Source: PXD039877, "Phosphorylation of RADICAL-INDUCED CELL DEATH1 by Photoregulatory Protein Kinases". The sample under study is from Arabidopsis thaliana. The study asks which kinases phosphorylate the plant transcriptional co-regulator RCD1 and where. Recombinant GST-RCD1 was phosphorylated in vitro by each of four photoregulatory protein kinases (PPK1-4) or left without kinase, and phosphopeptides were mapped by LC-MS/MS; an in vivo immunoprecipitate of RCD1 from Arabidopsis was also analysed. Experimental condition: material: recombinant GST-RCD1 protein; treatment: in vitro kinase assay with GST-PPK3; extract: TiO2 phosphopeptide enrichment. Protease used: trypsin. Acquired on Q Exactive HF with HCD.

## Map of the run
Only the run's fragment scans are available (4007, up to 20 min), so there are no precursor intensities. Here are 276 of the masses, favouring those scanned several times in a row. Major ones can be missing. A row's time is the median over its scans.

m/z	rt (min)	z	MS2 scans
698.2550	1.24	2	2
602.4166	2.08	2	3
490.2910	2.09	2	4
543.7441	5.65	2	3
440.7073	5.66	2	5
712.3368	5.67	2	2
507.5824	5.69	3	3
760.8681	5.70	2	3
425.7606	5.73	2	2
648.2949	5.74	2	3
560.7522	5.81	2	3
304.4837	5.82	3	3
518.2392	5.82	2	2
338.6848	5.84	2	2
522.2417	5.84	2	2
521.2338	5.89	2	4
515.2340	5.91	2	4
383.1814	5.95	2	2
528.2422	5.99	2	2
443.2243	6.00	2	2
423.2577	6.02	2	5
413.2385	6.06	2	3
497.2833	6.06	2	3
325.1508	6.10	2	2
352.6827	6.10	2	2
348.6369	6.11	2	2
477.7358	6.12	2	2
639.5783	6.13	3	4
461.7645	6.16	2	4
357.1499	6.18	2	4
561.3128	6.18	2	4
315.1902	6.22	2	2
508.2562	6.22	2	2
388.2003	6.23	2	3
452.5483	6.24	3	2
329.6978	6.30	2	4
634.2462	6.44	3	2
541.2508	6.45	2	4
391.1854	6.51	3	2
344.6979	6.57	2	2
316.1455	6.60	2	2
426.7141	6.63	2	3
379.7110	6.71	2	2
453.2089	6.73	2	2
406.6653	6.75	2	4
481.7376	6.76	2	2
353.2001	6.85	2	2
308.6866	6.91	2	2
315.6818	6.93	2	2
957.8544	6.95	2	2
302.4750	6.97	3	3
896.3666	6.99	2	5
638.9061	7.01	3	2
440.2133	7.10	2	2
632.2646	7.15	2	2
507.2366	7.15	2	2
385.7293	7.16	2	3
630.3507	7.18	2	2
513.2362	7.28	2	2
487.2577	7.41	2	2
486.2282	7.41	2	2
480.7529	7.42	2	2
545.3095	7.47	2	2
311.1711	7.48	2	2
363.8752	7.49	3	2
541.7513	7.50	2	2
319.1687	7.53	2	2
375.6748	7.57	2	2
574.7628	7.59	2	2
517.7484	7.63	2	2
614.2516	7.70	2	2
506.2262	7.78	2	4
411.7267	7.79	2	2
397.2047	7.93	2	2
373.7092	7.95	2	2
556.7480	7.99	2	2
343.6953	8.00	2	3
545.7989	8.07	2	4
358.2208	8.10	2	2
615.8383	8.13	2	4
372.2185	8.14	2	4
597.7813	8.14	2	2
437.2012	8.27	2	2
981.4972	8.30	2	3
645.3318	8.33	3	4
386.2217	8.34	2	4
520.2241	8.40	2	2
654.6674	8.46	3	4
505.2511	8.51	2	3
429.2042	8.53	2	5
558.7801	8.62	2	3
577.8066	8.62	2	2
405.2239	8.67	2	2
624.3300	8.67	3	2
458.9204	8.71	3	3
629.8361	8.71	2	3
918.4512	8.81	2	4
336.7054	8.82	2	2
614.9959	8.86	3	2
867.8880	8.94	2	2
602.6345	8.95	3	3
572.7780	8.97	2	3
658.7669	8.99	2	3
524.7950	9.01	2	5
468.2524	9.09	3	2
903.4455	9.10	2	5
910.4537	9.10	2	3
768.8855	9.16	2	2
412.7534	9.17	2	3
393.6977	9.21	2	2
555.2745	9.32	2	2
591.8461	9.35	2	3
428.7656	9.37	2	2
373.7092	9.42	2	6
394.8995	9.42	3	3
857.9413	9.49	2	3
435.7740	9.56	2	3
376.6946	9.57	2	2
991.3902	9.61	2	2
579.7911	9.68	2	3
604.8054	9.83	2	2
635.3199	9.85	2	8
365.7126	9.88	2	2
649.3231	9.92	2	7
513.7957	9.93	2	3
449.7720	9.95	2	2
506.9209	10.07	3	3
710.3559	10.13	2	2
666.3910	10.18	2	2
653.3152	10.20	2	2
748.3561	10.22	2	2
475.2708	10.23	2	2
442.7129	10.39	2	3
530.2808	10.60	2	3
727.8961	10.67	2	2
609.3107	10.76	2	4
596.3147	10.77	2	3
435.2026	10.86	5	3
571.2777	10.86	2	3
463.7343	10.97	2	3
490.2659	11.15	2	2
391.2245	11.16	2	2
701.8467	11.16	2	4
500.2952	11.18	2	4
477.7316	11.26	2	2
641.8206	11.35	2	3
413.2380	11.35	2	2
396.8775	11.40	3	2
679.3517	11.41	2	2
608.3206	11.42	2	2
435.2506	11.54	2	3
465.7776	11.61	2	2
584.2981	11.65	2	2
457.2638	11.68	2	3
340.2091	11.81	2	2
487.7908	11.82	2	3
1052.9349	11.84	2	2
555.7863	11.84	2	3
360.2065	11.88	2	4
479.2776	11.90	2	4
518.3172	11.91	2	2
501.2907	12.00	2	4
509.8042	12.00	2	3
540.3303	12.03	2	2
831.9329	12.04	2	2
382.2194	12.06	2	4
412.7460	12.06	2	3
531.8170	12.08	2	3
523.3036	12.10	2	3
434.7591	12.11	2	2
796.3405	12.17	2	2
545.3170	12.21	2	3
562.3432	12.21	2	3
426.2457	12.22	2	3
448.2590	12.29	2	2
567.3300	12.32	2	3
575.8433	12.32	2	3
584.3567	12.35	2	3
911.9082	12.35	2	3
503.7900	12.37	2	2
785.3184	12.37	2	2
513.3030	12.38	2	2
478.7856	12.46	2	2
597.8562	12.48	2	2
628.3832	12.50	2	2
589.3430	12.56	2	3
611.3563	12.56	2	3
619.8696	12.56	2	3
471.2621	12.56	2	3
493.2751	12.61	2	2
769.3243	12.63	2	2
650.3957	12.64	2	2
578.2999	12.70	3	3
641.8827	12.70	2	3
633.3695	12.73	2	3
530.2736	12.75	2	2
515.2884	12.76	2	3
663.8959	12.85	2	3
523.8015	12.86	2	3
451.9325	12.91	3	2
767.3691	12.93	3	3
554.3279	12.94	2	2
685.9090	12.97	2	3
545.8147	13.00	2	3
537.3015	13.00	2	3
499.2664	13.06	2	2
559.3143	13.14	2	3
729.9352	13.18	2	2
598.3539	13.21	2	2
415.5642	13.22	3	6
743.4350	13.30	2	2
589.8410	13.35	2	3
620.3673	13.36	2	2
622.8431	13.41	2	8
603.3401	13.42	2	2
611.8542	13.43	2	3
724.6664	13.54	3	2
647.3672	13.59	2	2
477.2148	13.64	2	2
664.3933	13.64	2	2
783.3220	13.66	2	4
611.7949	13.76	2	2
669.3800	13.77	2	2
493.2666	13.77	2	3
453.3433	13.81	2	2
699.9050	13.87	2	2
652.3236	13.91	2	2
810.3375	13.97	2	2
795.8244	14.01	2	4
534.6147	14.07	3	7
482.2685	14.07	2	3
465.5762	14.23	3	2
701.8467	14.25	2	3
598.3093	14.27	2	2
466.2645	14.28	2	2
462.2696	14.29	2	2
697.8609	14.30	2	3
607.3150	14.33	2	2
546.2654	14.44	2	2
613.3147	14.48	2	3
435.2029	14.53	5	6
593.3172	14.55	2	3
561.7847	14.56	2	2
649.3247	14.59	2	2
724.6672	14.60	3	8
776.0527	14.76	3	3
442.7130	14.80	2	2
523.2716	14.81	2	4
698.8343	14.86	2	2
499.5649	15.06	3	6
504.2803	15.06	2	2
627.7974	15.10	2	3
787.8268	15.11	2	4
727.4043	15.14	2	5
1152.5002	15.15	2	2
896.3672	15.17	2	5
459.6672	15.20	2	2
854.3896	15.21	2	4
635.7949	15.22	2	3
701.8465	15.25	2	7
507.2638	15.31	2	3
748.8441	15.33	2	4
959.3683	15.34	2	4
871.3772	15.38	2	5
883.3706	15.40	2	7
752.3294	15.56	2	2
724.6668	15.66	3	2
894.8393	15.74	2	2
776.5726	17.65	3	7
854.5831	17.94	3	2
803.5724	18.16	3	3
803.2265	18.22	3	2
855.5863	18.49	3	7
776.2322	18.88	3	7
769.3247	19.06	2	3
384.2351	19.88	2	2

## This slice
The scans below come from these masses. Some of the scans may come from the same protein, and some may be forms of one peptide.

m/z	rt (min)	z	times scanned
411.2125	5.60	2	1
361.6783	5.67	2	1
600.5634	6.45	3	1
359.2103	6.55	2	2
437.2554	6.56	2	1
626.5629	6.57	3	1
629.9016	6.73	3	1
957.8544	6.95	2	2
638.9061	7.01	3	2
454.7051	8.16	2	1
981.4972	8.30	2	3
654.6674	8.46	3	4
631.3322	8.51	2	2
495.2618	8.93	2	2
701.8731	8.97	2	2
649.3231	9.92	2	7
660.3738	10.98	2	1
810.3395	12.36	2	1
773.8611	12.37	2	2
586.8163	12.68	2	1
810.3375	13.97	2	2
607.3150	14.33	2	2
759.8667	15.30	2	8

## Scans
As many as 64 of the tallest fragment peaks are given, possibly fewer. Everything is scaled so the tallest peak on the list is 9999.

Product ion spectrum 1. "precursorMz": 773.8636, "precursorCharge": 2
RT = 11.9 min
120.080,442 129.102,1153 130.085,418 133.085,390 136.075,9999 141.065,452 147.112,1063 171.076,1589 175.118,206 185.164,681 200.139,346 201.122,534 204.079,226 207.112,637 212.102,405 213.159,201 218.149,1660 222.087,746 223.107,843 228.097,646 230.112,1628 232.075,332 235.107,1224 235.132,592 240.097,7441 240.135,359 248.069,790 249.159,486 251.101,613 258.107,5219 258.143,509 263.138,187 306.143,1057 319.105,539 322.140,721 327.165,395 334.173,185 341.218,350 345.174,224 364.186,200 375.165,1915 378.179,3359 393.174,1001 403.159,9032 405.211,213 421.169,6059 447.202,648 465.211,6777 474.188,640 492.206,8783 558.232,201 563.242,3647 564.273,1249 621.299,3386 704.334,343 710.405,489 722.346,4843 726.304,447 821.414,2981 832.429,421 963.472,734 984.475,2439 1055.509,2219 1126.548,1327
Top hit: [+27.9949]-AASYAAYVTGVSC[+57.0215]AK, 90%
From: Inactive poly [ADP-ribose] polymerase RCD1 (RCD1, Q8RY59)
Matched peaks: y1 = 147.112; y2 = 218.149; y3 = 378.179; y4 = 465.211; y5 = 564.273; y6 = 621.299; y7 = 722.346; y8 = 821.414; y9 = 984.475; y10 = 1055.509; y11 = 1126.548; b2 = 171.076; b3 = 258.107; b4 = 421.169; b5 = 492.206; b6 = 563.242; b7 = 726.304; y1-18 = 129.102; y1-17 = 130.085; y2-18 = 200.139; y2-17 = 201.122; y4-18 = 447.202; y7-18 = 704.334; b3-18 = 240.097; b4-18 = 403.159; a3 = 230.112; a4 = 393.174; C[+57.0215]A-28 internal = 204.079; YA-28 internal = 207.112; SY-28 internal = 223.107; C[+57.0215]A internal = 232.075; YA internal = 235.107; VTG-18 internal = 240.135; SC[+57.0215] internal = 248.069; SY internal = 251.101; VTG internal = 258.143; YV internal = 263.138; YAA internal = 306.143; SC[+57.0215]A internal = 319.105; ASY internal = 322.140; AYV internal = 334.173; TGVS internal = 345.174; YVT internal = 364.186; AAYV internal = 405.211; immonium Y = 136.075

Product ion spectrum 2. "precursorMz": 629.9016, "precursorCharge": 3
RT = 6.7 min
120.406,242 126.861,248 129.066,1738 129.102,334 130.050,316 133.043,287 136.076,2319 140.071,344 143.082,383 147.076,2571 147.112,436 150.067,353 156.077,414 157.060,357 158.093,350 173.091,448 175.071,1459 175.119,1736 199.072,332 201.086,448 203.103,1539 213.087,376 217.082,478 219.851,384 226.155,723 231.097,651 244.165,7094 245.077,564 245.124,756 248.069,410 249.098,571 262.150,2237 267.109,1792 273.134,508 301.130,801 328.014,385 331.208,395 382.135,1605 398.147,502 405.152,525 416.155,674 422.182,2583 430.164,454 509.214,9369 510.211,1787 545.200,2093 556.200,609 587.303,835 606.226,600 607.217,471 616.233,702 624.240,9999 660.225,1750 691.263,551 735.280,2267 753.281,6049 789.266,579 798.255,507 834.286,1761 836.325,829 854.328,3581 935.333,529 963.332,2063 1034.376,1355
Top hit: SSN[+0.9840]EHYDEATEDSC[+57.0215]SR, 95%
From: Inactive poly [ADP-ribose] polymerase RCD1 (RCD1, Q8RY59)
Matched peaks: y1 = 175.119; y2 = 262.150; y3 = 422.182; y4 = 509.214; y5 = 624.240; y6 = 753.281; y7 = 854.328; y12(2+) = 735.280; b2 = 175.071; b5 = 556.200; b7 = 834.286; b8 = 963.332; b9 = 1034.376; y1-17 = 158.093; y2-17 = 245.124; y3-17 = 405.152; y5-18 = 606.226; y5-17 = 607.217; y7-18 = 836.325; b2-18 = 157.060; a2 = 147.076; a8 = 935.333; AT internal = 173.091; EA internal = 201.086; TE-28 internal = 203.103; TE-18 internal = 213.087; N[+0.9840]E-28 internal = 217.082; TE internal = 231.097; N[+0.9840]E internal = 245.077; SC[+57.0215] internal = 248.069; EH-18 internal = 249.098; EH internal = 267.109; HY-28 internal = 273.134; HY internal = 301.130; N[+0.9840]EH internal = 382.135; HYD internal = 416.155; N[+0.9840]EHY internal = 545.200; immonium C(cam) = 133.043; immonium Y = 136.076

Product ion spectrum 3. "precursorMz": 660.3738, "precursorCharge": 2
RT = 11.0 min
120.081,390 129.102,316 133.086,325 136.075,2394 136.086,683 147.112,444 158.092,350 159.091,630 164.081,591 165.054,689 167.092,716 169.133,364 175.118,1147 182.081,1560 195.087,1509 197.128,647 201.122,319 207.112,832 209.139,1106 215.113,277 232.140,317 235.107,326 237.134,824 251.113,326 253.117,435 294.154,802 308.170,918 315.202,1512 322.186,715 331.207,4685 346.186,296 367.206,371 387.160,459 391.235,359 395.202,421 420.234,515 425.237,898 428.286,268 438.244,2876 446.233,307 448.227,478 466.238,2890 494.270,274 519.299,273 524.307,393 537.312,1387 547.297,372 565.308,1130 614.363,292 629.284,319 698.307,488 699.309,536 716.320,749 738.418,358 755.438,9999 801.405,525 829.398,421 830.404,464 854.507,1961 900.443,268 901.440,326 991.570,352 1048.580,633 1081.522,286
Top hit: ASLGHVPVLDVGR, 99%
From: Inactive poly [ADP-ribose] polymerase RCD1 (RCD1, Q8RY59)
Matched peaks: y1 = 175.118; y2 = 232.140; y3 = 331.207; y4 = 446.233; y7 = 755.438; y8 = 854.507; y9 = 991.570; y10 = 1048.580; b5 = 466.238; b6 = 565.308; y1-17 = 158.092; y2-17 = 215.113; y7-17 = 738.418; b5-18 = 448.227; b6-18 = 547.297; a5 = 438.244; a6 = 537.312; GH-28 internal = 167.092; VP-28 internal = 169.133; GH internal = 195.087; VP internal = 197.128; SL internal = 201.122; HV-28 internal = 209.139; HV internal = 237.134; GHV internal = 294.154; LGH internal = 308.170; SLGH internal = 395.202; PVLD internal = 425.237; PVLDV internal = 524.307

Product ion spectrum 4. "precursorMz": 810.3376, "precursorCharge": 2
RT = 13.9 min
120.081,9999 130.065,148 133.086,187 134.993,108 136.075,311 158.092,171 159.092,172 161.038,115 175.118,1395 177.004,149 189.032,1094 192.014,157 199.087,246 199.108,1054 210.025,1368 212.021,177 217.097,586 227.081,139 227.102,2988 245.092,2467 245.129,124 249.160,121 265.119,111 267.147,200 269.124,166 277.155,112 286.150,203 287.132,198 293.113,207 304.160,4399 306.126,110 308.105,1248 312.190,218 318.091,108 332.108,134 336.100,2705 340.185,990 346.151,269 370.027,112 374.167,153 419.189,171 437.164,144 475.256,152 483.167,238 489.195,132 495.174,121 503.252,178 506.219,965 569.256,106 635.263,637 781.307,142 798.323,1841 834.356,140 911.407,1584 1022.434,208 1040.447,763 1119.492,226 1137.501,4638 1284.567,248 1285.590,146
Top hit: [+27.9949]-C[+57.0215]FFPEIYESDER, 90%
From: Inactive poly [ADP-ribose] polymerase RCD1 (RCD1, Q8RY59)
Matched peaks: y1 = 175.118; y2 = 304.160; y3 = 419.189; y4 = 506.219; y5 = 635.263; y6 = 798.323; y7 = 911.407; y8 = 1040.447; y9 = 1137.501; y9(2+) = 569.256; y10 = 1284.567; b1 = 189.032; b2 = 336.100; b3 = 483.167; y1-17 = 158.092; y2-18 = 286.150; y2-17 = 287.132; y4-17 = 489.195; y8-18 = 1022.434; y9-18 = 1119.492; b2-18 = 318.091; a1 = 161.038; a2 = 308.105; PE-28 internal = 199.108; PE internal = 227.102; FP internal = 245.129; IY-28 internal = 249.160; YE-28 internal = 265.119; IY internal = 277.155; YE internal = 293.113; ESD internal = 332.108; PEI internal = 340.185; FPE internal = 374.167; YESD internal = 495.174; PEIY internal = 503.252; immonium F = 120.081; immonium Y = 136.075

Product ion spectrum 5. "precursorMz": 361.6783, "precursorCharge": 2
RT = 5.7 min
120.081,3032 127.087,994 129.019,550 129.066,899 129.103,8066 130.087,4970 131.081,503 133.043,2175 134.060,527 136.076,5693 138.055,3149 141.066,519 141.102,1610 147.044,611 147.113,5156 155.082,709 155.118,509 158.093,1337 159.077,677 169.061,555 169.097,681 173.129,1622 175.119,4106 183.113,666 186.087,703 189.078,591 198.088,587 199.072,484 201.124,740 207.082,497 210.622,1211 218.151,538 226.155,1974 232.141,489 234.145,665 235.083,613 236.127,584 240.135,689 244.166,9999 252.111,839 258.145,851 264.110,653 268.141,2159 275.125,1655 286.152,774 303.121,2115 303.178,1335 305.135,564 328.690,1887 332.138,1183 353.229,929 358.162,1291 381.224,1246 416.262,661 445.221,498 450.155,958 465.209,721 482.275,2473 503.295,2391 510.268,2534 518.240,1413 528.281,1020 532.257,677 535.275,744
Against scan 1, this peptide measures about 824.37 Da lighter. The peaks in common include scan 1's y1, y2 and y4.
Top hit: TGVSC[+57.0215]AK, 90%
From: Inactive poly [ADP-ribose] polymerase RCD1 (RCD1, Q8RY59)
Matched peaks: y1 = 147.113; y2 = 218.151; y4 = 465.209; b2 = 159.077; b3 = 258.145; y1-18 = 129.103; y1-17 = 130.087; y2-17 = 201.124; b2-18 = 141.066; b3-18 = 240.135; a2 = 131.081; immonium C(cam) = 133.043

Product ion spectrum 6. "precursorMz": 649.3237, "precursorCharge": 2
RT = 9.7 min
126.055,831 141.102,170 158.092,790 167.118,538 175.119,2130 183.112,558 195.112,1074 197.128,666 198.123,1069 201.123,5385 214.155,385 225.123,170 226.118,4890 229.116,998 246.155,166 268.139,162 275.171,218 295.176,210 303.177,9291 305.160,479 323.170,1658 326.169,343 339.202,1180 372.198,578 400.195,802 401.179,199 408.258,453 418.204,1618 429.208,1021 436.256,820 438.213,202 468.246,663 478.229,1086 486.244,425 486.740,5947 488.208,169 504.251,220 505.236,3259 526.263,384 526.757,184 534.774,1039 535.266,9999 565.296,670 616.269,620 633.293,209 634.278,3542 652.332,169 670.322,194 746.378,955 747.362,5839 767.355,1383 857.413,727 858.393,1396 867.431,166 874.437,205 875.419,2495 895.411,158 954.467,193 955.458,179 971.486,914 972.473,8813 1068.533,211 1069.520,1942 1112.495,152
Top hit: DLPPQLESN[+0.9840]GAR, 99%
From: a variant or close relative of Inactive poly [ADP-ribose] polymerase RCD1 (RCD1, Q8RY59)
Matched peaks: y1 = 175.119; y2 = 246.155; y3 = 303.177; y4 = 418.204; y5 = 505.236; y6 = 634.278; y7 = 747.362; y8 = 875.419; y8(2+) = 438.213; y9 = 972.473; y9(2+) = 486.740; y10 = 1069.520; y10(2+) = 535.266; b2 = 229.116; b3 = 326.169; y1-17 = 158.092; y4-18 = 400.195; y4-17 = 401.179; y5-17 = 488.208; y6-18 = 616.269; y8-18 = 857.413; y8-17 = 858.393; y8-18(2+) = 429.208; y9-18 = 954.467; y9-17(2+) = 478.229; y10-18(2+) = 526.263; y10-17(2+) = 526.757; a2 = 201.123; PP-28 internal = 167.118; PP internal = 195.112; PQ-28 internal = 198.123; PQ internal = 226.118; PPQ internal = 323.170; PQL internal = 339.202; LPPQ internal = 436.256; PQLE internal = 468.246; PPQLE internal = 565.296; PPQLES internal = 652.332

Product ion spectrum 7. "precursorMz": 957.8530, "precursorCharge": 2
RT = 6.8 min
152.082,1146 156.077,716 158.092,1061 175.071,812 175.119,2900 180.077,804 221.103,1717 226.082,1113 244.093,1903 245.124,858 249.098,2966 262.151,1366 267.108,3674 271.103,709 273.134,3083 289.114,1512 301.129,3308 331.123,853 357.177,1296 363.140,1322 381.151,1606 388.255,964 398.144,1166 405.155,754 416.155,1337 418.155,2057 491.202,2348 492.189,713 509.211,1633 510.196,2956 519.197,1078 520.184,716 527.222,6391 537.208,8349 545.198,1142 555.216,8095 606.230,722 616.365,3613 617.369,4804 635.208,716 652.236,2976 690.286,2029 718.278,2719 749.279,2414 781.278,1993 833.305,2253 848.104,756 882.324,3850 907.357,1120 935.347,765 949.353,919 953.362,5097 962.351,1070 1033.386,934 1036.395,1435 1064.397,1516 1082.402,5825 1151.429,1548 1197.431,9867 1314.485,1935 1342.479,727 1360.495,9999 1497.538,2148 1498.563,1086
Relative to scan 2, the neutral mass is about 27.01 Da heavier. Shared peaks include scan 2's b2, y1 and y2.
Top hit: SSNEHYDEATEDS[+27.9949]C[+57.0215]SR, 85%
From: Inactive poly [ADP-ribose] polymerase RCD1 (RCD1, Q8RY59)
Matched peaks: y1 = 175.119; y2 = 262.151; y4 = 537.208; y5 = 652.236; y6 = 781.278; y7 = 882.324; y8 = 953.362; y9 = 1082.402; y10 = 1197.431; y11 = 1360.495; y12(2+) = 749.279; b2 = 175.071; b3 = 289.114; b4 = 418.155; b5 = 555.216; b6 = 718.278; b7 = 833.305; b8 = 962.351; b9 = 1033.386; y1-17 = 158.092; y2-17 = 245.124; y3-17 = 405.155; y4-18 = 519.197; y4-17 = 520.184; y5-17 = 635.208; y8-18 = 935.347; y9-18 = 1064.397; y11-18 = 1342.479; b3-18 = 271.103; a5 = 527.222; a6 = 690.286; NE-18 internal = 226.082; NE internal = 244.093; EH-18 internal = 249.098; EH internal = 267.108; HY-28 internal = 273.134; HY internal = 301.129; SNE internal = 331.123; NEH-18 internal = 363.140; NEH internal = 381.151; HYD internal = 416.155; EHYD internal = 545.198

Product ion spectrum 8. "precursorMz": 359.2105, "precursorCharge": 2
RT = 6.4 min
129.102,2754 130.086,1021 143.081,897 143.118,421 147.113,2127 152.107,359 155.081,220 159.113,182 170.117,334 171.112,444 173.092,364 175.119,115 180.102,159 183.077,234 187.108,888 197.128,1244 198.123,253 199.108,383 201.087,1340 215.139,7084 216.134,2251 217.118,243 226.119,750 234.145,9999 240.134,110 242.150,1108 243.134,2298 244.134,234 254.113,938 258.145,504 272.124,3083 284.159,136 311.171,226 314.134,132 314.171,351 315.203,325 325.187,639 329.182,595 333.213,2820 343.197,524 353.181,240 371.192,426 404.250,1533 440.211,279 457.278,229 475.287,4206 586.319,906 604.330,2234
Top hit: LEAAVSK, 99%
From: Inactive poly [ADP-ribose] polymerase RCD1 (RCD1, Q8RY59)
Matched peaks: y1 = 147.113; y2 = 234.145; y3 = 333.213; y4 = 404.250; y5 = 475.287; y6 = 604.330; b2 = 243.134; b3 = 314.171; y1-18 = 129.102; y1-17 = 130.086; y2-18 = 216.134; y2-17 = 217.118; y3-18 = 315.203; y5-18 = 457.278; y6-18 = 586.319; a2 = 215.139; AA internal = 143.081; AV-28 internal = 143.118; VS-28 internal = 159.113; AV internal = 171.112; EA-28 internal = 173.092; EA-18 internal = 183.077; VS internal = 187.108; EA internal = 201.087; AVS-18 internal = 240.134; AAV internal = 242.150; EAA-18 internal = 254.113; AVS internal = 258.145; EAA internal = 272.124; AAVS internal = 329.182; EAAV internal = 371.192; b2 M+1 = 244.134

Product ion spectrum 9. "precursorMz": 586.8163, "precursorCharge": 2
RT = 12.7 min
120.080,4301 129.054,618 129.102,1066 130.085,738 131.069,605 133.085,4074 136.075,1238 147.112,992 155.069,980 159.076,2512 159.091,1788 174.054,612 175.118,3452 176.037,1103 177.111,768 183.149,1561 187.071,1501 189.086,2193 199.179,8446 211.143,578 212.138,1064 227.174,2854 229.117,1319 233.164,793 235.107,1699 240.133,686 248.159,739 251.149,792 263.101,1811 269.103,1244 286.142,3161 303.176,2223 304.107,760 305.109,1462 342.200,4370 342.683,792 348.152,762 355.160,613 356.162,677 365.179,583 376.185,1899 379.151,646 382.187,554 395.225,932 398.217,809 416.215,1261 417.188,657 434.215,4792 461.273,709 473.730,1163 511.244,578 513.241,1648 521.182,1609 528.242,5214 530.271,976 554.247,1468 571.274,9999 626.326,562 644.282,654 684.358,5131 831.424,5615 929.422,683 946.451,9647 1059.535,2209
Top hit: ILDFLHMQR, 99%
From: Inactive poly [ADP-ribose] polymerase RCD1 (RCD1, Q8RY59)
Matched peaks: y1 = 175.118; y2 = 303.176; y3 = 434.215; y4 = 571.274; y4(2+) = 286.142; y5 = 684.358; y5(2+) = 342.683; y6 = 831.424; y6(2+) = 416.215; y7 = 946.451; y7(2+) = 473.730; y8 = 1059.535; y8(2+) = 530.271; b2 = 227.174; b3 = 342.200; y3-17 = 417.188; y4-17 = 554.247; y7-17 = 929.422; a2 = 199.179; LD internal = 229.117; DF-28 internal = 235.107; LH internal = 251.149; DF internal = 263.101; HM internal = 269.103; LDF internal = 376.185; LHM internal = 382.187; FLH internal = 398.217; DFLH internal = 513.241; immonium F = 120.080

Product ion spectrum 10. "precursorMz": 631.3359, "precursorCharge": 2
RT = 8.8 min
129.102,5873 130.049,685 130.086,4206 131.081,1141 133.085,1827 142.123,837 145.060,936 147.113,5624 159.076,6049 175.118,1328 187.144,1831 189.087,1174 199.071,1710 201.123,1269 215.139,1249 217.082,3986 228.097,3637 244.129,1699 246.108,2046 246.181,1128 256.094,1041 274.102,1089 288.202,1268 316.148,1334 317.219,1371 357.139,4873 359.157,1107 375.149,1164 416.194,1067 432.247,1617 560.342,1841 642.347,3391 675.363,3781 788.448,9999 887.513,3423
Top hit: TGSEVLDKDAVK, 99%
From: Inactive poly [ADP-ribose] polymerase RCD1 (RCD1, Q8RY59)
Matched peaks: y1 = 147.113; y2 = 246.181; y3 = 317.219; y4 = 432.247; y5 = 560.342; y6 = 675.363; y7 = 788.448; y8 = 887.513; b2 = 159.076; b3 = 246.108; b4 = 375.149; y1-18 = 129.102; y1-17 = 130.086; b3-18 = 228.097; b4-18 = 357.139; a2 = 131.081; GS internal = 145.060; SE-28 internal = 189.087; SE-18 internal = 199.071; SE internal = 217.082; DK internal = 244.129; GSE-18 internal = 256.094; GSE internal = 274.102; SEV internal = 316.148; DKD internal = 359.157

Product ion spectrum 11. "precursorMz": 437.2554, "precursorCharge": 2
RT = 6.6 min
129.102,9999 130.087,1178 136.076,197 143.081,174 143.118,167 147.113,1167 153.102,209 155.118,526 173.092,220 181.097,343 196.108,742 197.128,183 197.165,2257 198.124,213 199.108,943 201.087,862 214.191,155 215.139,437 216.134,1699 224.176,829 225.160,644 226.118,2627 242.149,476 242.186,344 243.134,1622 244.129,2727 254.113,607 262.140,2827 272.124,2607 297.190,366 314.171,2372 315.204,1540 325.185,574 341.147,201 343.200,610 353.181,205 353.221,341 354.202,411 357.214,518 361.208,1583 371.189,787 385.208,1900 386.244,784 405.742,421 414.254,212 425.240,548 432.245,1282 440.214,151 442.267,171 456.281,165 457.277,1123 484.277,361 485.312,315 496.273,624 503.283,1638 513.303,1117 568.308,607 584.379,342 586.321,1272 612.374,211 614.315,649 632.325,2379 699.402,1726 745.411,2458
Top hit: KLEAAVS[+27.9949]K, 90%
From: Inactive poly [ADP-ribose] polymerase RCD1 (RCD1, Q8RY59)
Matched peaks: y1 = 147.113; y2 = 262.140; y3 = 361.208; y4 = 432.245; y5 = 503.283; y6 = 632.325; y7 = 745.411; b2 = 242.186; b4 = 442.267; b5 = 513.303; b6 = 612.374; y1-18 = 129.102; y1-17 = 130.087; y2-18 = 244.129; y3-18 = 343.200; y6-18 = 614.315; b2-18 = 224.176; b2-17 = 225.160; b3-18 = 353.221; b3-17 = 354.202; b4-17 = 425.240; b5-17 = 496.273; a2 = 214.191; a5 = 485.312; a6 = 584.379; AAV internal = 242.149; EAA-18 internal = 254.113; EAA internal = 272.124; LEA internal = 314.171; LEAA internal = 385.208

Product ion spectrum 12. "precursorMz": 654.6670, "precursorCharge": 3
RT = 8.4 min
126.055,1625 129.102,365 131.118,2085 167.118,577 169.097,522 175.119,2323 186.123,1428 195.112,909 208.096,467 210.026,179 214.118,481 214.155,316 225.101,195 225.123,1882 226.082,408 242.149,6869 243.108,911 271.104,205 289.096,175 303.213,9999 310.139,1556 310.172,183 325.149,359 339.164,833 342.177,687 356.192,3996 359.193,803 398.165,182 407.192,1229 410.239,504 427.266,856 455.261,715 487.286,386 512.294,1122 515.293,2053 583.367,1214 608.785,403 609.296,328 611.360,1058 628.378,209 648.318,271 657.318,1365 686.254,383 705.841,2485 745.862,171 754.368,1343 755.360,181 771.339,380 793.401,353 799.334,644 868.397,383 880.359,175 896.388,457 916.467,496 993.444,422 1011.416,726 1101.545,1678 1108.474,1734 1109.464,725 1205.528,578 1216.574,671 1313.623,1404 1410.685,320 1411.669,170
Top hit: LQNVPPPN[+0.9840]GQC[+57.0215]QIPDKR, 99%
From: Inactive poly [ADP-ribose] polymerase RCD1 (RCD1, Q8RY59)
Matched peaks: y1 = 175.119; y2 = 303.213; y4 = 515.293; y5 = 628.378; y7 = 916.467; y9 = 1101.545; y10 = 1216.574; y10(2+) = 608.785; y11 = 1313.623; y11(2+) = 657.318; y12 = 1410.685; y12(2+) = 705.841; y13(2+) = 754.368; b2 = 242.149; b3 = 356.192; b4 = 455.261; y13-17(2+) = 745.862; b2-17 = 225.123; b3-17 = 339.164; a2 = 214.155; a4 = 427.266; PP-28 internal = 167.118; NV-28 internal = 186.123; PP internal = 195.112; NV internal = 214.118; QN internal = 243.108; QC[+57.0215] internal = 289.096; PPN[+0.9840] internal = 310.139; QNV internal = 342.177; PN[+0.9840]GQ internal = 398.165; PPPN[+0.9840] internal = 407.192; PN[+0.9840]GQC[+57.0215]Q internal = 686.254

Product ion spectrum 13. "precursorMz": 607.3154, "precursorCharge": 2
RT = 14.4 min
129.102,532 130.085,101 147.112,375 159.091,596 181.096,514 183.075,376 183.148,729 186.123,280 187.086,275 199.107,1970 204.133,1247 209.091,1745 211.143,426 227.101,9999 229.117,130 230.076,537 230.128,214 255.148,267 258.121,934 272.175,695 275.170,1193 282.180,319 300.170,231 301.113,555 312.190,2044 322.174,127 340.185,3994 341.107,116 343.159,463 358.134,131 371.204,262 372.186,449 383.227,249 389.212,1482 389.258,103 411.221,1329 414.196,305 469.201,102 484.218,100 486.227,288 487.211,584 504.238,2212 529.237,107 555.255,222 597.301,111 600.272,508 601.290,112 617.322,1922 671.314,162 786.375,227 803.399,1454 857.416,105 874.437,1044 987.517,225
Top hit: [+27.9949]-TPLAWIDNAGK, 90%
From: Inactive poly [ADP-ribose] polymerase RCD1 (RCD1, Q8RY59)
Matched peaks: y1 = 147.112; y2 = 204.133; y3 = 275.170; y4 = 389.212; y5 = 504.238; y6 = 617.322; y7 = 803.399; y8 = 874.437; y9 = 987.517; b2 = 227.101; b3 = 340.185; b4 = 411.221; b5 = 597.301; y1-18 = 129.102; y1-17 = 130.085; y2-18 = 186.123; y4-18 = 371.204; y4-17 = 372.186; y5-18 = 486.227; y5-17 = 487.211; y7-17 = 786.375; y8-17 = 857.416; b2-18 = 209.091; b3-18 = 322.174; a2 = 199.107; a3 = 312.190; a4 = 383.227; PL-28 internal = 183.148; PL internal = 211.143; ID internal = 229.117; DN internal = 230.076; AW-28 internal = 230.128; AW internal = 258.121; WI-28 internal = 272.175; PLA internal = 282.180; WI internal = 300.170; DNA internal = 301.113; IDN internal = 343.159; DNAG internal = 358.134; IDNA internal = 414.196; WIDN internal = 529.237; immonium W = 159.091

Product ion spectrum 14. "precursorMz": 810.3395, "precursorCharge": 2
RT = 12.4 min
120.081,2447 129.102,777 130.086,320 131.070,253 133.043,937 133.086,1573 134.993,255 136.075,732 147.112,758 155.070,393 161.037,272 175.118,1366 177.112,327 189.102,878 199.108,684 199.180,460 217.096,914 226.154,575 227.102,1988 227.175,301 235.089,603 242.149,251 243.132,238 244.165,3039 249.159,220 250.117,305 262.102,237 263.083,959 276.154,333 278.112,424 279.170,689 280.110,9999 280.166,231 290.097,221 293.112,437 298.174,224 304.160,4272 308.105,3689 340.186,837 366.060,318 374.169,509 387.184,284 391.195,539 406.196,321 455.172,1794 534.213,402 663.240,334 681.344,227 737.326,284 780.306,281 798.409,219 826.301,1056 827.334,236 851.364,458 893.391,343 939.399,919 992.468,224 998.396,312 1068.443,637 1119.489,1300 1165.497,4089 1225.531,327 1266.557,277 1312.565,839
Top hit: C[+57.0215]FFPEIYES[+27.9949]DER, 85%
From: Inactive poly [ADP-ribose] polymerase RCD1 (RCD1, Q8RY59)
Matched peaks: y1 = 175.118; y2 = 304.160; y4 = 534.213; y7 = 939.399; y8 = 1068.443; y9 = 1165.497; y10 = 1312.565; b2 = 308.105; b3 = 455.172; b2-18 = 290.097; a1 = 133.043; a2 = 280.110; PE-28 internal = 199.108; PE internal = 227.102; EI internal = 243.132; YE internal = 293.112; PEI internal = 340.186; FPE internal = 374.169; EIY internal = 406.196; immonium F = 120.081; immonium Y = 136.075

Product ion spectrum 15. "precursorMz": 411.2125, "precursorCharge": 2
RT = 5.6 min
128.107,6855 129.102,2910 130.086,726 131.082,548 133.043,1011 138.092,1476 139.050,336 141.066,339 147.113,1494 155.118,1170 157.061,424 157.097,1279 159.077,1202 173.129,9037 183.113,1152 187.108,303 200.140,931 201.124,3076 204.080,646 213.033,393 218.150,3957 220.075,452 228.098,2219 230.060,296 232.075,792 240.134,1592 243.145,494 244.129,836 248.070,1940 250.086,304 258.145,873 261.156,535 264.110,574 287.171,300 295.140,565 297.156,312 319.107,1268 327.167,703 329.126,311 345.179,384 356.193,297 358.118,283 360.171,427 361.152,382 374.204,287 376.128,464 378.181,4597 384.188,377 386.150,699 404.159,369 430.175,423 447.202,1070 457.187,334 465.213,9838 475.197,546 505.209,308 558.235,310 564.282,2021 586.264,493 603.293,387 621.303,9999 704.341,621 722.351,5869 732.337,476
Against scan 5, the neutral mass is about 99.07 Da heavier. Recurring here: scan 5's y1, y2 and y4. Shifted by that mass: that scan's b2 to 258.145 (b3 here).
Top hit: VTGVSC[+57.0215]AK, 99%
From: Inactive poly [ADP-ribose] polymerase RCD1 (RCD1, Q8RY59)
Matched peaks: y1 = 147.113; y2 = 218.150; y3 = 378.181; y4 = 465.213; y5 = 564.282; y6 = 621.303; y7 = 722.351; b2 = 201.124; b3 = 258.145; y1-18 = 129.102; y1-17 = 130.086; y2-18 = 200.140; y3-18 = 360.171; y3-17 = 361.152; y4-18 = 447.202; y6-18 = 603.293; y7-18 = 704.341; b2-18 = 183.113; b3-18 = 240.134; b6-18 = 586.264; a2 = 173.129; TG-28 internal = 131.082; TG-18 internal = 141.066; GV internal = 157.097; TG internal = 159.077; VS internal = 187.108; C[+57.0215]A-28 internal = 204.080; SC[+57.0215]-28 internal = 220.075; SC[+57.0215]-18 internal = 230.060; C[+57.0215]A internal = 232.075; GVS internal = 244.129; SC[+57.0215] internal = 248.070; SC[+57.0215]A internal = 319.107; TGVS internal = 345.179; GVSC[+57.0215] internal = 404.159; immonium C(cam) = 133.043

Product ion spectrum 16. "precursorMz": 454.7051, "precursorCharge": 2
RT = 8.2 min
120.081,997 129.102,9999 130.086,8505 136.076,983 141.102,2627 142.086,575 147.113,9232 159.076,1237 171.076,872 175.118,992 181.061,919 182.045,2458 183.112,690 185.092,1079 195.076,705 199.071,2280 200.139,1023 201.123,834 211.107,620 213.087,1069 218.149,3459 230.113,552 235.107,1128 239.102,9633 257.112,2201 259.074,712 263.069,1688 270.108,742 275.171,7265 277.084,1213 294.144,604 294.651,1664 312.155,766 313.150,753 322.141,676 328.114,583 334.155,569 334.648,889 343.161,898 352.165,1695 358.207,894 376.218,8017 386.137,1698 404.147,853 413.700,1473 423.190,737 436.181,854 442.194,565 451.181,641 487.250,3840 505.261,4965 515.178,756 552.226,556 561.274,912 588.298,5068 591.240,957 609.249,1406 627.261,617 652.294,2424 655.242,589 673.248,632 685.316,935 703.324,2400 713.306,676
Top hit: [+27.9949]-LDM[+15.9949]ETGAK, 90%
From: Inactive poly [ADP-ribose] polymerase RCD1 (RCD1, Q8RY59)
Matched peaks: y1 = 147.113; y2 = 218.149; y3 = 275.171; y4 = 376.218; y5 = 505.261; y6 = 652.294; b1 = 142.086; b2 = 257.112; b3 = 404.147; y1-18 = 129.102; y1-17 = 130.086; y2-18 = 200.139; y2-17 = 201.123; y4-18 = 358.207; y5-18 = 487.250; y6-64 = 588.298; y7-64 = 703.324; b2-18 = 239.102; b3-18 = 386.137; b4-18 = 515.178; b6-64 = 627.261; b6-18 = 673.248; TG internal = 159.076; TGA internal = 230.113; M[+15.9949]E-18 internal = 259.074; DM[+15.9949] internal = 263.069; M[+15.9949]E internal = 277.084

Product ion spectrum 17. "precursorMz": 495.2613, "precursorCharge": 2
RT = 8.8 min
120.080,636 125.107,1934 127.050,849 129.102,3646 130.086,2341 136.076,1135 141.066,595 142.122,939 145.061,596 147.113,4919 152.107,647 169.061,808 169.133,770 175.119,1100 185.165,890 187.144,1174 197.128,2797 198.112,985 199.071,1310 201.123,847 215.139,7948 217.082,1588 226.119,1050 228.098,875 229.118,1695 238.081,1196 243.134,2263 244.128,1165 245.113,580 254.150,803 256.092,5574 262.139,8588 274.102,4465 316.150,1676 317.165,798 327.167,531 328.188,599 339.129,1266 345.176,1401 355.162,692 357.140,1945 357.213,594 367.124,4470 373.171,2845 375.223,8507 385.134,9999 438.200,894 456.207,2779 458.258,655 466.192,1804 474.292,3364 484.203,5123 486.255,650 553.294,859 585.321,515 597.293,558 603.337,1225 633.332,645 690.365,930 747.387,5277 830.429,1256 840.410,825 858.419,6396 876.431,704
Top hit: [+27.9949]-LTGSEVLDK, 45%; LT[+27.9949]GSEVLDK, 45%
The site of the modification is ambiguous.
From: Inactive poly [ADP-ribose] polymerase RCD1 (RCD1, Q8RY59)
Matched peaks for the first candidate: y1 = 147.113; y2 = 262.139; y3 = 375.223; y4 = 474.292; y5 = 603.337; y6 = 690.365; y7 = 747.387; b2 = 243.134; y1-18 = 129.102; y1-17 = 130.086; y2-18 = 244.128; y2-17 = 245.113; y3-18 = 357.213; y5-18 = 585.321; y8-18 = 830.429; b6-18 = 597.293; a2 = 215.139; parent-18(2+) = 486.255; GSE-18 internal = 256.092; GSE internal = 274.102; SEV internal = 316.150; VLD internal = 328.188; GSEV internal = 373.171

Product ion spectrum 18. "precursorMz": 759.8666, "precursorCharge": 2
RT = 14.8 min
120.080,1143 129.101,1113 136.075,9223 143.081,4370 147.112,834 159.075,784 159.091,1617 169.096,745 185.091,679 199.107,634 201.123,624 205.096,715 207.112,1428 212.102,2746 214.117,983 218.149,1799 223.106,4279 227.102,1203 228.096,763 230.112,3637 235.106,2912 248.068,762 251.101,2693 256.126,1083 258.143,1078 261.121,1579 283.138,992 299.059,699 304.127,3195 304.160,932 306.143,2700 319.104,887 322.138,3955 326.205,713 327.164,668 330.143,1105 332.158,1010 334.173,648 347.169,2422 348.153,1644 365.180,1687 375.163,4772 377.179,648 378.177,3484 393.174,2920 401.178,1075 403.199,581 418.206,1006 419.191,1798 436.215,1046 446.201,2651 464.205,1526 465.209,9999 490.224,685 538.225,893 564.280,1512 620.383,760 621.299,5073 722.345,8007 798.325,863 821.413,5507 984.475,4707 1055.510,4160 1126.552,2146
Relative to scan 1, the neutral mass is about 27.99 Da lighter. Shared peaks include that scan's y4, y5, y6, y7, y8, y9, y10 and y11. Shifted by that mass: that scan's b2 to 143.081, b3 to 230.112, b4 to 393.174.
Top hit: AASYAAYVTGVSC[+57.0215]AK, 99%
From: Inactive poly [ADP-ribose] polymerase RCD1 (RCD1, Q8RY59)
Matched peaks: y1 = 147.112; y2 = 218.149; y3 = 378.177; y4 = 465.209; y5 = 564.280; y6 = 621.299; y7 = 722.345; y8 = 821.413; y9 = 984.475; y10 = 1055.510; y11 = 1126.552; b2 = 143.081; b3 = 230.112; b4 = 393.174; y1-18 = 129.101; y2-17 = 201.123; b3-18 = 212.102; b4-18 = 375.163; b5-18 = 446.201; a4 = 365.180; AS internal = 159.075; YA-28 internal = 207.112; SY-28 internal = 223.106; YA internal = 235.106; SC[+57.0215] internal = 248.068; SY internal = 251.101; VTG internal = 258.143; ASY-18 internal = 304.127; YAA internal = 306.143; SC[+57.0215]A internal = 319.104; ASY internal = 322.138; AYV internal = 334.173; immonium Y = 136.075

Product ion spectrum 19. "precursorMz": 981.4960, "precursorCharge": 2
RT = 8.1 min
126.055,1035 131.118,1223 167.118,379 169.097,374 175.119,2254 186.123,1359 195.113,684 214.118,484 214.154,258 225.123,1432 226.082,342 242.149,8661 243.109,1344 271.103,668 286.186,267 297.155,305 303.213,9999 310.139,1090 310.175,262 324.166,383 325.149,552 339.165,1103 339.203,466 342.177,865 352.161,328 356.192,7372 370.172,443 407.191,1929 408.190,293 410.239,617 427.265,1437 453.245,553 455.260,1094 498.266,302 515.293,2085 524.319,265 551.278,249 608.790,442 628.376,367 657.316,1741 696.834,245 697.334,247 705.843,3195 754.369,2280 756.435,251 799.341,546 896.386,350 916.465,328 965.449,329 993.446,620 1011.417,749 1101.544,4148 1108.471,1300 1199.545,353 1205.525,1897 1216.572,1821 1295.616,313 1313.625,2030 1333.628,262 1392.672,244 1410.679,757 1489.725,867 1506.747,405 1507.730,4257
The same neutral mass as scan 12, at another charge and at about the same time. Shared peaks include scan 12's y9, y10, y10(2+), y11, y11(2+), y12, y12(2+) and y13(2+).
Top hit: LQNVPPPN[+0.9840]GQC[+57.0215]QIPDKR, 99%
From: Inactive poly [ADP-ribose] polymerase RCD1 (RCD1, Q8RY59)
Matched peaks: y1 = 175.119; y2 = 303.213; y4 = 515.293; y5 = 628.376; y6 = 756.435; y7 = 916.465; y9 = 1101.544; y9(2+) = 551.278; y10 = 1216.572; y10(2+) = 608.790; y11 = 1313.625; y11(2+) = 657.316; y12 = 1410.679; y12(2+) = 705.843; y13 = 1507.730; y13(2+) = 754.369; b2 = 242.149; b3 = 356.192; b4 = 455.260; y2-17 = 286.186; y4-17 = 498.266; y10-17 = 1199.545; y11-18 = 1295.616; y12-18 = 1392.672; y12-18(2+) = 696.834; y12-17(2+) = 697.334; y13-18 = 1489.725; b2-17 = 225.123; b3-17 = 339.165; a2 = 214.154; a4 = 427.265; PP-28 internal = 167.118; NV-28 internal = 186.123; PP internal = 195.113; NV internal = 214.118; QN internal = 243.109; PPN[+0.9840] internal = 310.139; QIP internal = 339.203; QNV internal = 342.177; PPPN[+0.9840] internal = 407.191

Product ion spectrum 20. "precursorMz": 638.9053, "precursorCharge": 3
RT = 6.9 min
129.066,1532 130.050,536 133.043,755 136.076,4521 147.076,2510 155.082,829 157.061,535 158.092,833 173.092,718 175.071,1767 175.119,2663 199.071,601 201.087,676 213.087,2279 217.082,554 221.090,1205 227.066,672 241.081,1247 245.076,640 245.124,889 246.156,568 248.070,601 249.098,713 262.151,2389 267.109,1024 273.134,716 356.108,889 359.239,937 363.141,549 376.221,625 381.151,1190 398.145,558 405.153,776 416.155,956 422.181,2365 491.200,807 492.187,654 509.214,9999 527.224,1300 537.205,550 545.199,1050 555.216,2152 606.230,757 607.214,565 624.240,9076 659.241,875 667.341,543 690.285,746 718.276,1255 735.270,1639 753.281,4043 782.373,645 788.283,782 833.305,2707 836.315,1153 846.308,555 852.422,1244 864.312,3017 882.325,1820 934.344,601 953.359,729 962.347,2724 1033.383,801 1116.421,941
Same neutral mass as scan 7, in a different charge state and at about the same time. A modification may sit on another residue here, which would move the fragments between the two sites. Shared peaks include scan 7's b6, b7, b8, b9, y1, y2, y7 and y8.
Top hit: SSNEHYDEAT[+27.9949]EDSC[+57.0215]SR, 90%
From: Inactive poly [ADP-ribose] polymerase RCD1 (RCD1, Q8RY59)
Matched peaks: y1 = 175.119; y2 = 262.151; y3 = 422.181; y4 = 509.214; y5 = 624.240; y6 = 753.281; y7 = 882.325; y8 = 953.359; b2 = 175.071; b5 = 555.216; b6 = 718.276; b7 = 833.305; b8 = 962.347; b9 = 1033.383; y1-17 = 158.092; y2-17 = 245.124; y3-17 = 405.153; y4-18 = 491.200; y4-17 = 492.187; y5-18 = 606.230; y5-17 = 607.214; y6-18 = 735.270; y7-18 = 864.312; b2-18 = 157.061; b5-18 = 537.205; a2 = 147.076; a5 = 527.224; a6 = 690.285; EA-28 internal = 173.092; EA internal = 201.087; DE-28 internal = 217.082; DE-18 internal = 227.066; DE internal = 245.076; SC[+57.0215] internal = 248.070; EH-18 internal = 249.098; EH internal = 267.109; NEH-18 internal = 363.141; NEH internal = 381.151; HYD internal = 416.155; EHYD internal = 545.199; immonium C(cam) = 133.043; immonium Y = 136.076

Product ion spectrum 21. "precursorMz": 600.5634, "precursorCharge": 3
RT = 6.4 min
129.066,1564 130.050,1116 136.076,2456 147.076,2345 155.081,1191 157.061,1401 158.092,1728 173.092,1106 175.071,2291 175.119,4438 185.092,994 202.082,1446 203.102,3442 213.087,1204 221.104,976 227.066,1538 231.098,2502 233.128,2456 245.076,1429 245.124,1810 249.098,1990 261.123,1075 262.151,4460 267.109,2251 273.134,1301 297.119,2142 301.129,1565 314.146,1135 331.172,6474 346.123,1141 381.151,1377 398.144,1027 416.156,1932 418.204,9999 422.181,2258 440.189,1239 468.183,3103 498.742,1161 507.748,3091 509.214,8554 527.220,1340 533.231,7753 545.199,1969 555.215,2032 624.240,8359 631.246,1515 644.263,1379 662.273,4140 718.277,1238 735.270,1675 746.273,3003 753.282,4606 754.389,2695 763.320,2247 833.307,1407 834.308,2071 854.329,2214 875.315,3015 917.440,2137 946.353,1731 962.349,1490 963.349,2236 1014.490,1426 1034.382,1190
Relative to scan 2, the neutral mass is about 88.01 Da lighter. Recurring here: that scan's y1, y2, y3, y4, y5, y6 and y7. Moved by the same mass: scan 2's b5 to 468.183 (b4 here), b7 to 746.273 (b6 here), b8 to 875.315 (b7 here), b9 to 946.353 (b8 here).
Top hit: SNEHYDEATEDSC[+57.0215]SR, 99%
From: Inactive poly [ADP-ribose] polymerase RCD1 (RCD1, Q8RY59)
Matched peaks: y1 = 175.119; y2 = 262.151; y3 = 422.181; y4 = 509.214; y5 = 624.240; y6 = 753.282; y7 = 854.329; b2 = 202.082; b4 = 468.183; b5 = 631.246; b6 = 746.273; b7 = 875.315; b8 = 946.353; y1-17 = 158.092; y2-17 = 245.124; a4 = 440.189; a6 = 718.277; TED internal = 346.123; NEH internal = 381.151; HYD internal = 416.156; EHYD internal = 545.199; immonium Y = 136.076

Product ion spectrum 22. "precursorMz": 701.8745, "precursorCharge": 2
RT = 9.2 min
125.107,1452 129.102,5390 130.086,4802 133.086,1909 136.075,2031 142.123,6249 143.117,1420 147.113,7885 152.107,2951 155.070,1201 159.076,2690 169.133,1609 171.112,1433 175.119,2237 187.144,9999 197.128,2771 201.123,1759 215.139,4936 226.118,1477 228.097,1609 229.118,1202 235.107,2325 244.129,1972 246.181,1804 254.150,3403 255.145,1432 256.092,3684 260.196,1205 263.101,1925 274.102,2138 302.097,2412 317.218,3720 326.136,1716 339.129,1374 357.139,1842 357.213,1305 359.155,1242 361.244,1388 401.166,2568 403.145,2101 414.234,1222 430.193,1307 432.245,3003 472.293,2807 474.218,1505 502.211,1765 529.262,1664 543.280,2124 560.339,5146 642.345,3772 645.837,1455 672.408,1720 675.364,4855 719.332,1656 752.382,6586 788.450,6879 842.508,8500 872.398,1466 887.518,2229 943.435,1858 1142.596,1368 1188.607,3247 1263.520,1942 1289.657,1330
Relative to scan 10, the neutral mass is about 141.08 Da heavier. Recurring here: that scan's y1, y2, y3, y4, y5, y6, y7 and y8.
Top hit: LTGS[+27.9949]EVLDKDAVK, 90%
From: Inactive poly [ADP-ribose] polymerase RCD1 (RCD1, Q8RY59)
Matched peaks: y1 = 147.113; y2 = 246.181; y3 = 317.218; y4 = 432.245; y5 = 560.339; y6 = 675.364; y7 = 788.450; y8 = 887.518; y11 = 1188.607; y12 = 1289.657; b2 = 215.139; y1-18 = 129.102; y1-17 = 130.086; y4-18 = 414.234; b2-18 = 197.128; b3-18 = 254.150; a2 = 187.144; TGS[+27.9949]-18 internal = 256.092; TGS[+27.9949] internal = 274.102; GS[+27.9949]E internal = 302.097; LDK internal = 357.213; DKD internal = 359.155; GS[+27.9949]EV internal = 401.166; TGS[+27.9949]E internal = 403.145; DKDA internal = 430.193

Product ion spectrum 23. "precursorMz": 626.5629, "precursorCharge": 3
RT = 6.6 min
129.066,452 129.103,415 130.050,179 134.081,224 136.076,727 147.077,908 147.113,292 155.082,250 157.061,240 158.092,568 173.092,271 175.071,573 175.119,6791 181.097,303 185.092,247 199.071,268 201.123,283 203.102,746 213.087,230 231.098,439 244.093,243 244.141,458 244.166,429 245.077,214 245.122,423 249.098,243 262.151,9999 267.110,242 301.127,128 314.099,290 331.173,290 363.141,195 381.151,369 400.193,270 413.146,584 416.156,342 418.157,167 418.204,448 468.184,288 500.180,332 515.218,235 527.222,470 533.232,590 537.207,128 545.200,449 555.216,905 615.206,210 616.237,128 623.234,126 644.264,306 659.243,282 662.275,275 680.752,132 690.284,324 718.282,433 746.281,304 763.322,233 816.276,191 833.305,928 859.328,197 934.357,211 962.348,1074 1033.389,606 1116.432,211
Compared with scan 2, this peptide measures about 10.02 Da lighter. Shared peaks include that scan's b2, y1 and y2.
Top hit: SSNEHYDEATEDSC[+47.9847]SR, 90%
From: Inactive poly [ADP-ribose] polymerase RCD1 (RCD1, Q8RY59)
Matched peaks: y1 = 175.119; y2 = 262.151; y3 = 413.146; y4 = 500.180; y5 = 615.206; b2 = 175.071; b4 = 418.157; b5 = 555.216; b6 = 718.282; b7 = 833.305; b8 = 962.348; b9 = 1033.389; y1-17 = 158.092; y2-18 = 244.141; y2-17 = 245.122; b2-18 = 157.061; b5-18 = 537.207; b7-17 = 816.276; b10-18 = 1116.432; b11-18(2+) = 623.234; b12-18(2+) = 680.752; a2 = 147.077; a5 = 527.222; a6 = 690.284; a8 = 934.357; AT-18 internal = 155.082; AT internal = 173.092; TE-28 internal = 203.102; TE-18 internal = 213.087; TE internal = 231.098; NE internal = 244.093; DE internal = 245.077; EH-18 internal = 249.098; EH internal = 267.110; HY internal = 301.127; NEH-18 internal = 363.141; NEH internal = 381.151; HYD internal = 416.156; SNEH internal = 468.184; EHYD internal = 545.200; immonium Y = 136.076

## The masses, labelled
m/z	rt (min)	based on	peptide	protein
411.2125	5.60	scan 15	VTGVSC[+57.0215]AK	RCD1
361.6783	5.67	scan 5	TGVSC[+57.0215]AK	RCD1
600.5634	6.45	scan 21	SNEHYDEATEDSC[+57.0215]SR	RCD1
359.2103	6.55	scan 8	LEAAVSK	RCD1
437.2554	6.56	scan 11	KLEAAVS[+27.9949]K	RCD1
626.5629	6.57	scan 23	SSNEHYDEATEDSC[+47.9847]SR	RCD1
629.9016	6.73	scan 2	SSN[+0.9840]EHYDEATEDSC[+57.0215]SR	RCD1
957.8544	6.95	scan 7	SSNEHYDEATEDS[+27.9949]C[+57.0215]SR	RCD1
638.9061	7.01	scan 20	SSNEHYDEAT[+27.9949]EDSC[+57.0215]SR	RCD1
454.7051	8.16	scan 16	[+27.9949]-LDM[+15.9949]ETGAK	RCD1
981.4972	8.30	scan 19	LQNVPPPN[+0.9840]GQC[+57.0215]QIPDKR	RCD1
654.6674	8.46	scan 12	LQNVPPPN[+0.9840]GQC[+57.0215]QIPDKR	RCD1
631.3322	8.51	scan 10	TGSEVLDKDAVK	RCD1
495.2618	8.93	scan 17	[+27.9949]-LTGSEVLDK (site uncertain)	RCD1
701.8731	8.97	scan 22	LTGS[+27.9949]EVLDKDAVK	RCD1
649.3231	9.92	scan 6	DLPPQLESN[+0.9840]GAR	a variant or close relative of RCD1
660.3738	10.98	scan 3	ASLGHVPVLDVGR	RCD1
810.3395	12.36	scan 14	C[+57.0215]FFPEIYES[+27.9949]DER	RCD1
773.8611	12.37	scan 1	[+27.9949]-AASYAAYVTGVSC[+57.0215]AK	RCD1
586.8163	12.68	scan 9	ILDFLHMQR	RCD1
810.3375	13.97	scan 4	[+27.9949]-C[+57.0215]FFPEIYESDER	RCD1
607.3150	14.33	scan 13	[+27.9949]-TPLAWIDNAGK	RCD1
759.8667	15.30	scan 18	AASYAAYVTGVSC[+57.0215]AK	RCD1

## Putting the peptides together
- Scans 1, 2, 3, 4, 5, 6, 7, 8, 9, 10, 11, 12, 13, 14, 15, 16, 17, 18, 19, 20, 21, 22 and 23: 17 peptides of Inactive poly [ADP-ribose] polymerase RCD1 (RCD1, Q8RY59) or of its close relatives.